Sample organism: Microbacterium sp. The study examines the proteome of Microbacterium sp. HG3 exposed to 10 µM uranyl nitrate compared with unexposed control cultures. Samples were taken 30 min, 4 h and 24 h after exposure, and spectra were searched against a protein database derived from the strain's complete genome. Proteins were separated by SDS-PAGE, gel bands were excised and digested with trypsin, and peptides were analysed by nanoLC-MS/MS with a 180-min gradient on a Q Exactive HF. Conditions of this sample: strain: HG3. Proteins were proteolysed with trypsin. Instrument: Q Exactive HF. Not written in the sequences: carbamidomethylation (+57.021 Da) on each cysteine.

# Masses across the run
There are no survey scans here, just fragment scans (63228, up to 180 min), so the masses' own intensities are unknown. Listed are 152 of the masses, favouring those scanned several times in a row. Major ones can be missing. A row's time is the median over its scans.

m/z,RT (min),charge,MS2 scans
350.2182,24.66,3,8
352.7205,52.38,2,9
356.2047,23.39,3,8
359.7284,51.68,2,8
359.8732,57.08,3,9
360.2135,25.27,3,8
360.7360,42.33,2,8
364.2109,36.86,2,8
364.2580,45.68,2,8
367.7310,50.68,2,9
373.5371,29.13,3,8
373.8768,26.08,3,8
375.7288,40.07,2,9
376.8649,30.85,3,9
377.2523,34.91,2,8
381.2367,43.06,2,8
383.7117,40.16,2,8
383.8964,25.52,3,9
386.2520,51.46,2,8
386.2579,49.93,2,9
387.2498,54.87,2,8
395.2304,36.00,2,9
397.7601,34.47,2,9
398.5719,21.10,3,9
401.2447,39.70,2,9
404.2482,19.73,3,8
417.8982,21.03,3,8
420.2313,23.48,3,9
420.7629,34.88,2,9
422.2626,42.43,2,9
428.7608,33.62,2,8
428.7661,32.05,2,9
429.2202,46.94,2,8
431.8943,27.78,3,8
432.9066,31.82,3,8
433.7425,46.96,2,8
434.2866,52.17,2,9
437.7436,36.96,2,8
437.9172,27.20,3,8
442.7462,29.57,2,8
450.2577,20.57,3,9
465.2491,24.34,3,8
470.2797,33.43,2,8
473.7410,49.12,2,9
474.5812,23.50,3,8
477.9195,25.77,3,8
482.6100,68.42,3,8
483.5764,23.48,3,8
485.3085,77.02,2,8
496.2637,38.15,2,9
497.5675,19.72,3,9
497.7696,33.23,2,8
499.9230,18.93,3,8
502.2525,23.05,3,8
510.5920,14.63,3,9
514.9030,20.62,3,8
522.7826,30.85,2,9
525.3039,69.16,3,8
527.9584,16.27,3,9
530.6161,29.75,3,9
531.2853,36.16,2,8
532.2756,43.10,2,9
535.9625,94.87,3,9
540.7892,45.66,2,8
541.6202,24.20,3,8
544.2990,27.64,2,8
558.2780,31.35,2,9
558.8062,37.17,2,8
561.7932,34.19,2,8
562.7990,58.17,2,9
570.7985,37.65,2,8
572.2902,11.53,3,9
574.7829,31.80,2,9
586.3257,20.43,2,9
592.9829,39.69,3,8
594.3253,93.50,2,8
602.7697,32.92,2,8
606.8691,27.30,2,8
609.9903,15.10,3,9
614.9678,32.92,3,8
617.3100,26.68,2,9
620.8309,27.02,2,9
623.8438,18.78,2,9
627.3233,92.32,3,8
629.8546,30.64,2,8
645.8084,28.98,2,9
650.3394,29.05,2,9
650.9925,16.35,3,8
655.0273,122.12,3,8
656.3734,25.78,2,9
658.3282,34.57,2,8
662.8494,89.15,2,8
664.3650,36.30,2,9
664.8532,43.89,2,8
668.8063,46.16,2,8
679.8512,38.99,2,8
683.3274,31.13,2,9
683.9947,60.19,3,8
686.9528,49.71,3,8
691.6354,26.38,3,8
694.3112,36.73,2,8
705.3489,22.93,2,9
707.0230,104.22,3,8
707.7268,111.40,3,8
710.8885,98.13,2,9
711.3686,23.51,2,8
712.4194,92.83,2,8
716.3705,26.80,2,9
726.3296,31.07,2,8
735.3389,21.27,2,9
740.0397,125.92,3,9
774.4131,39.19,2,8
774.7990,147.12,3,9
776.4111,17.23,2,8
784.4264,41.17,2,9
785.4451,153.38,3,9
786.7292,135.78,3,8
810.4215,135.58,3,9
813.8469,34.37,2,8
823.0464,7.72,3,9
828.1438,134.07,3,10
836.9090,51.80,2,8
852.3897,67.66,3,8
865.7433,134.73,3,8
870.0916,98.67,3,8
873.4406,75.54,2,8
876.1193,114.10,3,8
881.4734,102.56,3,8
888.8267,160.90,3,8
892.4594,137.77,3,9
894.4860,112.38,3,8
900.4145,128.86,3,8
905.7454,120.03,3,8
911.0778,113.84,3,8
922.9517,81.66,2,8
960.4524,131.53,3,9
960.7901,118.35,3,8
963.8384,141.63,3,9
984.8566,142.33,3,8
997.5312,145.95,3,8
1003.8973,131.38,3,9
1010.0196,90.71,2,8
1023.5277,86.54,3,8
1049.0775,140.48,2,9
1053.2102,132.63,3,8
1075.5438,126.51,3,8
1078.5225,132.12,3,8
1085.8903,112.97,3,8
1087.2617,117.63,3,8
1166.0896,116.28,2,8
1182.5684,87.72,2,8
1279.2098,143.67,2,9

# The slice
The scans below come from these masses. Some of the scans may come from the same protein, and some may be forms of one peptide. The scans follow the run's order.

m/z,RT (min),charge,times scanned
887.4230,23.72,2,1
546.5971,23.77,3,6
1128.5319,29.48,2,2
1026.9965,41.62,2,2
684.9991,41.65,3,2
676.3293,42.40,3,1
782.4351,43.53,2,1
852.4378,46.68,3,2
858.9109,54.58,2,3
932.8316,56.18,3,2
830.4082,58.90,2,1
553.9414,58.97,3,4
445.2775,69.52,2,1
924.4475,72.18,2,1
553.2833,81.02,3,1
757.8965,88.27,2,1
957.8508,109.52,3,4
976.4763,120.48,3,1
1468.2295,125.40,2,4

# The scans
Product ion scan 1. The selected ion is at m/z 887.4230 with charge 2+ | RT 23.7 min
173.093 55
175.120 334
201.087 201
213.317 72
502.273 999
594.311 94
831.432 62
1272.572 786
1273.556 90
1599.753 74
Best candidate: AEAEADAERITDQAQR
Probability correct: 90%
Interpreted peaks:
ion	m/z
a2	173.093
y1	175.120
b2	201.087
y4	502.273
y10²⁺	594.311
y7	831.432
b12	1272.572

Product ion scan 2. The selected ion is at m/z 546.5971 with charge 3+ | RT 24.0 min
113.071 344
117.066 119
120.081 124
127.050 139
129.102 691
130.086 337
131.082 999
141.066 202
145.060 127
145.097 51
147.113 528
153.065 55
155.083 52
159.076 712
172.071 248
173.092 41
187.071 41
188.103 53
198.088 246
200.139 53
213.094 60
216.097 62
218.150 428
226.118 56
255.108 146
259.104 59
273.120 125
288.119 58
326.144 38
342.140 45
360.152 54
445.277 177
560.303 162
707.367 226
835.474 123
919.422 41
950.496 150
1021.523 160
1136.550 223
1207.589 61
Best candidate: ASGNTADADKFDNLAK
Probability correct: 99%
Source protein: PspA/IM30 family protein (NMQ05_11045, A0ACD4B208, Microbacterium maritypicum)
Interpreted peaks:
ion	m/z
internal-SG-CO	117.066
F immonium	120.081
internal-SG-H2O	127.050
y1-H2O	129.102
y1-NH3	130.086
a2	131.082
b2-H2O	141.066
internal-SG	145.060
internal-TA-CO	145.097
y1	147.113
internal-TA-H2O	155.083
b2	159.076
internal-GN	172.071
internal-TA	173.092
internal-AD	187.071
a3	188.103
b3-H2O	198.088
y2-H2O	200.139
b3	216.097
y2	218.150
internal-GNT-H2O	255.108
internal-SGN	259.104
internal-GNT	273.120
internal-TAD	288.119
internal-SGNT	360.152
y4	445.277
y5	560.303
y6	707.367
y7	835.474
y8	950.496
y9	1021.523
y10	1136.550
y11	1207.589

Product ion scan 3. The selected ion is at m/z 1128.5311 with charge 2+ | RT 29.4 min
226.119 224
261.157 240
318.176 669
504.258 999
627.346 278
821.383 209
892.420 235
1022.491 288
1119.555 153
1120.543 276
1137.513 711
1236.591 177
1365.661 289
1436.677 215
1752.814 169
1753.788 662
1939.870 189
Best candidate: LLERDHEEDVQASTEWGNK
Probability correct: 90%
Alternative assignments: LLERDHEEDVQSATEWGNK (confidence 10%)
Source protein: PspA/IM30 family protein (NMQ05_11045, A0ACD4B208, Microbacterium maritypicum)
Interpreted peaks (top candidate):
ion	m/z
y2	261.157
y3	318.176
y4	504.258
b5	627.346
y7	821.383
y8	892.420
b8	1022.491
y10	1119.555
b9	1137.513
b10	1236.591
b15	1752.814

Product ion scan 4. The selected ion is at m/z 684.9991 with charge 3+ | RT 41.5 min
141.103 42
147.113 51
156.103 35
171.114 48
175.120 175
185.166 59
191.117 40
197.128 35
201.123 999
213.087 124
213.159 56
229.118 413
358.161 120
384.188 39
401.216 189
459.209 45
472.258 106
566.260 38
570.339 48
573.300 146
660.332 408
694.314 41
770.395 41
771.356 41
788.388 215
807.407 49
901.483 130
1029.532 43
Best candidate: DIETPPANGEQLQSTAPER
Probability correct: 99%
Interpreted peaks:
ion	m/z
y1	175.120
a2	201.123
b2	229.118
b3	358.161
y3-NH3	384.188
y3	401.216
b4	459.209
internal-PPANGE	566.260
y5	573.300
y6	660.332
y7-NH3	771.356
y7	788.388
y8	901.483
y9	1029.532

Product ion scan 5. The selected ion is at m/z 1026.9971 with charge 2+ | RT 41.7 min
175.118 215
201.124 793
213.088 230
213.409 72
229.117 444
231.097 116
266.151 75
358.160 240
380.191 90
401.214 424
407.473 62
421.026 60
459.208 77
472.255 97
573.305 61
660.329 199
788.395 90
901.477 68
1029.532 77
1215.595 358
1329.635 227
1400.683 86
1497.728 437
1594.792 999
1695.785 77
Same neutral mass as scan 4, at another charge and at about the same time. Recurring here: that scan's b4, y1, y3, y5, y6, y7, y8 and y9.
Best candidate: DIETPPANGEQLQSTAPER
Probability correct: 99%
Interpreted peaks:
ion	m/z
y1	175.118
a2	201.124
internal-ET-H2O	213.088
b2	229.117
internal-ET	231.097
internal-PPA	266.151
b3	358.160
internal-PPAN	380.191
y3	401.214
b4	459.208
y4	472.255
y5	573.305
y6	660.329
y7	788.395
y8	901.477
y9	1029.532
y11	1215.595
y12	1329.635
y13	1400.683
y14	1497.728
y15	1594.792

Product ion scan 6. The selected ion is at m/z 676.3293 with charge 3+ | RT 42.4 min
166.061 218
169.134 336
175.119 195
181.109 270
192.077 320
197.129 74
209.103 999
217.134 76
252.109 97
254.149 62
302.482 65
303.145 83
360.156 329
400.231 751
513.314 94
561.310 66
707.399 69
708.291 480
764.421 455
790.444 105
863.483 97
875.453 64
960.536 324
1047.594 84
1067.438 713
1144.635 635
Best candidate: YRGDSEPFDPVGGHIPGAR
Probability correct: 90%
Interpreted peaks:
ion	m/z
internal-PV-CO	169.134
y1	175.119
internal-PV	197.129
internal-GGH	252.109
internal-PVG	254.149
b2-NH3	303.145
internal-PFD	360.156
y4	400.231
y5	513.314
internal-PVGGHI	561.310
y7	707.399
b6	708.291
y8	764.421
y9	863.483
y10	960.536
b9	1067.438

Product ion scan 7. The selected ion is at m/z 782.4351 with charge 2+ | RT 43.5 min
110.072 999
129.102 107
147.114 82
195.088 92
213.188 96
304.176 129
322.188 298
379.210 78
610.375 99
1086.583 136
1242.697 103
Best candidate: ALHGVDYVVHAAALK
Probability correct: 90%
Interpreted peaks:
ion	m/z
H immonium	110.072
y1-H2O	129.102
y1	147.114
internal-HG	195.088
b3-H2O	304.176
b3	322.188
b4	379.210
y6	610.375
y10	1086.583
y12	1242.697

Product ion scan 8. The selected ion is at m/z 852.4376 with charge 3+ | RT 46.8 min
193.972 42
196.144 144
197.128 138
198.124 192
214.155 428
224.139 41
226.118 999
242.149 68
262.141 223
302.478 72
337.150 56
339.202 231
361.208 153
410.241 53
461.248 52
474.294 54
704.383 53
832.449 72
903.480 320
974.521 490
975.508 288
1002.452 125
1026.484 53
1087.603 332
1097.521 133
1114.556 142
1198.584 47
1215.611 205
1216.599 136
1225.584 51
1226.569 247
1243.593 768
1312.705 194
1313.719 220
Best candidate: QISAEREATGAEPQIAAQTEIVDK
Probability correct: 90%
Source protein: PspA/IM30 family protein (NMQ05_11045, A0ACD4B208, Microbacterium maritypicum)
Interpreted peaks:
ion	m/z
internal-PQ-CO	198.124
a2	214.155
b2-H2O	224.139
internal-PQ	226.118
b2	242.149
y2	262.141
internal-PQI	339.202
y3	361.208
internal-PQIA	410.241
y4	474.294
y6	704.383
y7	832.449
y8	903.480
y9	974.521
b10-NH3	1026.484
y10	1087.603
b11-NH3	1097.521
b11	1114.556
b12-H2O	1225.584
b12-NH3	1226.569
b12	1243.593
y12	1312.705
y12 iso1	1313.719

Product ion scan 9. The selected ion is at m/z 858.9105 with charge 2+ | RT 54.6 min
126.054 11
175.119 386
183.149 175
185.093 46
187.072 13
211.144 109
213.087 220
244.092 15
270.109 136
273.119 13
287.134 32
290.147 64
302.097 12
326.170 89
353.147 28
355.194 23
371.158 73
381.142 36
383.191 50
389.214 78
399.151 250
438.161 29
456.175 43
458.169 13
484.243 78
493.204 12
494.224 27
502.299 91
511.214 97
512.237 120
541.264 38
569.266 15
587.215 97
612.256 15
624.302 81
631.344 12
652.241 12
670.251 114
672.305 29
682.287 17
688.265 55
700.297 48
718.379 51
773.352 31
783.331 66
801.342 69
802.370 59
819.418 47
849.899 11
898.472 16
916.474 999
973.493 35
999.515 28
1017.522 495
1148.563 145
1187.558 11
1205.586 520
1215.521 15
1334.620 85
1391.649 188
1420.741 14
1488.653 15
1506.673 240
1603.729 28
Best candidate: LPDGEGMTPTSEIVDR
Probability correct: 99%
Interpreted peaks:
ion	m/z
y1	175.119
a2	183.149
internal-PD-CO	185.093
internal-GE	187.072
b2	211.144
internal-PD	213.087
internal-GEG	244.092
internal-PDG	270.109
y2-NH3	273.119
y2	290.147
internal-DGE	302.097
b3	326.170
b4	383.191
y3	389.214
internal-PDGE	399.151
internal-PDGEG	456.175
a5	484.243
b5-H2O	494.224
y4	502.299
b5	512.237
internal-PDGEGM	587.215
y5	631.344
a7	672.305
b7-H2O	682.287
b7	700.297
y6	718.379
a8	773.352
b8-H2O	783.331
b8	801.342
y15²⁺	802.370
y7	819.418
p-H2O²⁺	849.899
y8-H2O	898.472
y8	916.474
y9-H2O	999.515
y9	1017.522
y10	1148.563
y11	1205.586
b12	1215.521
y12	1334.620
y13	1391.649
y14-H2O	1488.653
y14	1506.673
y15	1603.729

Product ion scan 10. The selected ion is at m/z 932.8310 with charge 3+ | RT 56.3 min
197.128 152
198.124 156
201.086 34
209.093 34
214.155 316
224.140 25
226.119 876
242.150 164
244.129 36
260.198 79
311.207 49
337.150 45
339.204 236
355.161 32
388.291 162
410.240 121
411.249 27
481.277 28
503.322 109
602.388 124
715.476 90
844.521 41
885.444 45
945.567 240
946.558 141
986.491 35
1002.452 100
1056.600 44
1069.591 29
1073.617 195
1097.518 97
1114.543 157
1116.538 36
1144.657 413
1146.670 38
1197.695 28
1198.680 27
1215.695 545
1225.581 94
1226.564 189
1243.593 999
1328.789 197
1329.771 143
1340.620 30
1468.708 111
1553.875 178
Compared with scan 8, the neutral mass is about 241.18 Da heavier. The peaks in common include that scan's b2, b11 and b12. Moved by the same mass: that scan's y2 to 503.322 (y4 here), y3 to 602.388 (y5 here), y4 to 715.476 (y6 here), y6 to 945.567 (y8 here), y7 to 1073.617 (y9 here).
Best candidate: QISAEREATGAEPQIAAQTEIVDKLK
Probability correct: 99%
Source protein: PspA/IM30 family protein (NMQ05_11045, A0ACD4B208, Microbacterium maritypicum)
Interpreted peaks:
ion	m/z
internal-PQ-CO	198.124
internal-AE	201.086
a2	214.155
b2-H2O	224.140
internal-PQ	226.119
b2	242.150
internal-DK	244.129
y2	260.198
internal-EPQ-H2O	337.150
internal-PQI	339.204
internal-EPQ	355.161
y3	388.291
internal-PQIA	410.240
internal-PQIAA	481.277
y4	503.322
y5	602.388
y6	715.476
y7	844.521
b8	885.444
y8	945.567
b9	986.491
y9-NH3	1056.600
y9	1073.617
b11-NH3	1097.518
b11	1114.543
y10	1144.657
y11-H2O	1197.695
y11-NH3	1198.680
y11	1215.695
b12-H2O	1225.581
b12-NH3	1226.564
b12	1243.593
y12	1328.789
b13	1340.620
b14	1468.708
y14	1553.875

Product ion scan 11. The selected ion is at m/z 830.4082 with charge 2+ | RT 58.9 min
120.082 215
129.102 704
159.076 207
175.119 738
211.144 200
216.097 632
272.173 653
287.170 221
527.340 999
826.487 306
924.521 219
Best candidate: SAGVDSAMDALDRVPR
Probability correct: 90%
Interpreted peaks:
ion	m/z
b2	159.076
y1	175.119
b3	216.097
y2	272.173
y4	527.340
y7	826.487

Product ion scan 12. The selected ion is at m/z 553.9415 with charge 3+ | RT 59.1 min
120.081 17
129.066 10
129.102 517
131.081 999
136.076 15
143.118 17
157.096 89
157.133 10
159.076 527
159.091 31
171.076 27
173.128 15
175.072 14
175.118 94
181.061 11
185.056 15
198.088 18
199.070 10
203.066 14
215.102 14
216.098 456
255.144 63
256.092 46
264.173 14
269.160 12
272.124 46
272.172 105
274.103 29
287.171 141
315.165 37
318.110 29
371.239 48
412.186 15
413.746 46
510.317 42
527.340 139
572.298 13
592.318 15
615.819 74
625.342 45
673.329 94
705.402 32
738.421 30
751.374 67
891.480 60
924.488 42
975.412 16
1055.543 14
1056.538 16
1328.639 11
The same neutral mass as scan 11, at another charge and at about the same time. The peaks in common include that scan's b2, b3, y1, y2 and y4.
Best candidate: SAGVDSAMDALDRVPR
Probability correct: 99%
Interpreted peaks:
ion	m/z
internal-AG	129.066
internal-GV-CO	129.102
a2	131.081
internal-GV	157.096
b2	159.076
internal-DS-CO	175.072
y1	175.118
internal-DS-H2O	185.056
b3-H2O	198.088
internal-DS	203.066
internal-VD	215.102
b3	216.098
y2-NH3	255.144
internal-DSA-H2O	256.092
y4²⁺	264.173
internal-GVD	272.124
y2	272.172
internal-DSA	274.103
a4	287.171
b4	315.165
internal-AMD	318.110
y3	371.239
b5-H2O	412.186
y7²⁺	413.746
y4-NH3	510.317
y4	527.340
y10²⁺	572.298
y11²⁺	615.819
y5-NH3	625.342
y12²⁺	673.329
y6-NH3	738.421
y14²⁺	751.374
y8-NH3	924.488

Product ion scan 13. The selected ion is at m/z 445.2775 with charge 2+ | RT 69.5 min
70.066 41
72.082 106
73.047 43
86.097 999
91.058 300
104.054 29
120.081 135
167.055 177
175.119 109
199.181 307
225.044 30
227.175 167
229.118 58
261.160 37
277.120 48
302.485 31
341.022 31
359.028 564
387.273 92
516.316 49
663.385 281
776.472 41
Best candidate: ILFEVIR
Probability correct: 99%
Interpreted peaks:
ion	m/z
V immonium	72.082
L/I immonium	86.097
F immonium	120.081
y1	175.119
a2	199.181
b2	227.175
internal-EV	229.118
internal-LF	261.160
internal-FE	277.120
y3	387.273
y4	516.316
y5	663.385
y6	776.472

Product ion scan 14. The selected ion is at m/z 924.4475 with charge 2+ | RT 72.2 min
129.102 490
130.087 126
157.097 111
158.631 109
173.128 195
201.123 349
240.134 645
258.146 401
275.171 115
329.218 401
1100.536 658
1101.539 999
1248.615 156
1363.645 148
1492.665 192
Best candidate: VTGVEDFPADNEWIQK
Probability correct: 90%
Interpreted peaks:
ion	m/z
y1-H2O	129.102
y1-NH3	130.087
internal-GV	157.097
a2	173.128
b2	201.123
b3-H2O	240.134
b3	258.146
y2	275.171
y9	1100.536

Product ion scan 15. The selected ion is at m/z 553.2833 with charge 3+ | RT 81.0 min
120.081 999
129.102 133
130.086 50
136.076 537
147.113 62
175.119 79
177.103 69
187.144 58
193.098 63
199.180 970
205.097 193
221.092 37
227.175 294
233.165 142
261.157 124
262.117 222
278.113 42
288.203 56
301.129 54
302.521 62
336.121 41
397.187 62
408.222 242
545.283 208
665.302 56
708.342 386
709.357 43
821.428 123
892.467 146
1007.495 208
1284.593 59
Best candidate: ILFGGYDAIYHFGGK
Probability correct: 99%
Interpreted peaks:
ion	m/z
F immonium	120.081
y1-H2O	129.102
y1-NH3	130.086
Y immonium	136.076
y1	147.113
internal-FG-CO	177.103
internal-GY-CO	193.098
a2	199.180
internal-FG	205.097
internal-GY	221.092
b2	227.175
y3	261.157
internal-FGG	262.117
internal-GGY	278.113
internal-YH	301.129
internal-GYD	336.121
y4	408.222
y5	545.283
y6	708.342
y7	821.428
y8	892.467
y9	1007.495
y12	1284.593

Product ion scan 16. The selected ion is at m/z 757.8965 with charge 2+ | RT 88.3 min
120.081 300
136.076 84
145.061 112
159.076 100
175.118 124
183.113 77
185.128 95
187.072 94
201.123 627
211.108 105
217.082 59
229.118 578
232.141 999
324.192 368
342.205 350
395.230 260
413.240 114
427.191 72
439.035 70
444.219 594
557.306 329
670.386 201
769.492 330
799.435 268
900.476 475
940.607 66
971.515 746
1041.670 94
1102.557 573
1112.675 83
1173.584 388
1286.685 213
Best candidate: EVLAMATELLPDGR
Probability correct: 99%
Interpreted peaks:
ion	m/z
y1	175.118
internal-LA	185.128
a2	201.123
b2-H2O	211.108
b2	229.118
y2	232.141
b3-H2O	324.192
b3	342.205
b4-H2O	395.230
b4	413.240
y4-NH3	427.191
y4	444.219
y5	557.306
y6	670.386
y7	799.435
y8	900.476
y9	971.515
y10	1102.557
y11	1173.584
y12	1286.685

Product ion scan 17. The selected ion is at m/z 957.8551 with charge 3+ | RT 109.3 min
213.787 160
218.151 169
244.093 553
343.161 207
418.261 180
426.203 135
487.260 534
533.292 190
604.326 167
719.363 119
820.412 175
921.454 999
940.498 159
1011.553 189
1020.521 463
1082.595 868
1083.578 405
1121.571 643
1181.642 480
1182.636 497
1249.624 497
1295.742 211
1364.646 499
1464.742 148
Best candidate: none found
Part of the spectrum fits: AAQGEKIELAAVLLVDGATVTTDADSLAK, charge 3, m/z 957.52; its peaks: y2 218.151, y5 533.292, y6 604.326, y9 921.454, b10 1011.553, y10 1020.521, y11 1121.571, y13 1249.624, y14 1364.646

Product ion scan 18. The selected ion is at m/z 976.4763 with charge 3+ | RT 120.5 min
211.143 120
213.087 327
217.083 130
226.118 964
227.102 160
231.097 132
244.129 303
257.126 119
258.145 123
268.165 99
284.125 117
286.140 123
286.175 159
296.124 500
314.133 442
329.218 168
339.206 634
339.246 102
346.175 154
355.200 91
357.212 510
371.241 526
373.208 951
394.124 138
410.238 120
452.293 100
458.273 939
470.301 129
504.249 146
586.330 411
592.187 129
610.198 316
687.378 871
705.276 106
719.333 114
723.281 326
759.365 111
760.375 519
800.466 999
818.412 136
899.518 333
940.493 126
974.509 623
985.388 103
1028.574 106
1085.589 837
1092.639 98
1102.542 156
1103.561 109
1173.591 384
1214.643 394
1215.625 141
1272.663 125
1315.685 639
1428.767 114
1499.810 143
Best candidate: M(ox)SYDDIDFSPIQALTEGEVITQSPVR
Probability correct: 90%
Interpreted peaks:
ion	m/z
internal-ALT-H2O	268.165
internal-GEV	286.140
internal-ALT	286.175
y3	371.241
internal-YDD	394.124
internal-PIQA	410.238
y4	458.273
y5	586.330
y6	687.378
y7	800.466
y9	1028.574
y10	1085.589
y11	1214.643
y12	1315.685
y13	1428.767
y14	1499.810

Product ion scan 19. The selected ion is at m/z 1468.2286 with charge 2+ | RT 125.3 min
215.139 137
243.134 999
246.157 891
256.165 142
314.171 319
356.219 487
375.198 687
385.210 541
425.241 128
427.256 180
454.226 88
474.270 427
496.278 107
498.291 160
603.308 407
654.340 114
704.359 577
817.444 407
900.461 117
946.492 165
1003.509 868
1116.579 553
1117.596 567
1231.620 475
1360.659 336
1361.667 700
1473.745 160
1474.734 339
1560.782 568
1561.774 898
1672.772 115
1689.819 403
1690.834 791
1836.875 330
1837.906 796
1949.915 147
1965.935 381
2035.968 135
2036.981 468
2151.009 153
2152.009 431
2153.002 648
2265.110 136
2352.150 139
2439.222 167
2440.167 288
Best candidate: IELAASSLDAQFESLEDLGELTEVEAR
Probability correct: 99%
Source protein: PspA/IM30 family protein (NMQ05_11045, A0ACD4B208, Microbacterium maritypicum)
Interpreted peaks:
ion	m/z
a2	215.139
b2	243.134
y2	246.157
internal-LAA	256.165
internal-ELA	314.171
b3	356.219
y3	375.198
internal-ELAA	385.210
b4	427.256
y4	474.270
b5	498.291
y5	603.308
b7-H2O	654.340
y6	704.359
y7	817.444
b9	900.461
y8	946.492
y9	1003.509
y10	1116.579
y11	1231.620
y12	1360.659
y13	1473.745
y14	1560.782
y14 iso1	1561.774
y15-NH3	1672.772
y15	1689.819
y15 iso1	1690.834
y16	1836.875
y18	2035.968
y19	2151.009

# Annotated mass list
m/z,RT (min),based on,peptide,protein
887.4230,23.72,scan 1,AEAEADAERITDQAQR,-
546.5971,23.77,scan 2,ASGNTADADKFDNLAK,PspA/IM30 family protein (A0ACD4B208)
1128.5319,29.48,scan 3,LLERDHEEDVQASTEWGNK,PspA/IM30 family protein (A0ACD4B208)
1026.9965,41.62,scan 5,DIETPPANGEQLQSTAPER,-
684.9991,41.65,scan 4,DIETPPANGEQLQSTAPER,-
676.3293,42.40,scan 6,YRGDSEPFDPVGGHIPGAR,-
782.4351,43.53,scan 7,ALHGVDYVVHAAALK,-
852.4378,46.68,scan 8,QISAEREATGAEPQIAAQTEIVDK,PspA/IM30 family protein (A0ACD4B208)
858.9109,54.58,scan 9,LPDGEGMTPTSEIVDR,-
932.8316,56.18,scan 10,QISAEREATGAEPQIAAQTEIVDKLK,PspA/IM30 family protein (A0ACD4B208)
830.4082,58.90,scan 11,SAGVDSAMDALDRVPR,-
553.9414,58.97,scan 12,SAGVDSAMDALDRVPR,-
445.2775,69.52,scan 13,ILFEVIR,-
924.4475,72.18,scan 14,VTGVEDFPADNEWIQK,-
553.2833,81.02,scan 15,ILFGGYDAIYHFGGK,-
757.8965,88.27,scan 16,EVLAMATELLPDGR,-
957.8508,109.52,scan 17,unassigned,-
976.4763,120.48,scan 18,M(ox)SYDDIDFSPIQALTEGEVITQSPVR,-
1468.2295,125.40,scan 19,IELAASSLDAQFESLEDLGELTEVEAR,PspA/IM30 family protein (A0ACD4B208)

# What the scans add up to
- Scans 2, 3, 8, 10 and 19: 5 peptides of PspA/IM30 family protein (NMQ05_11045, A0ACD4B208, Microbacterium maritypicum). These scans cover residues 59-77, 90-105, 111-136 and 203-229 of its 247 residues.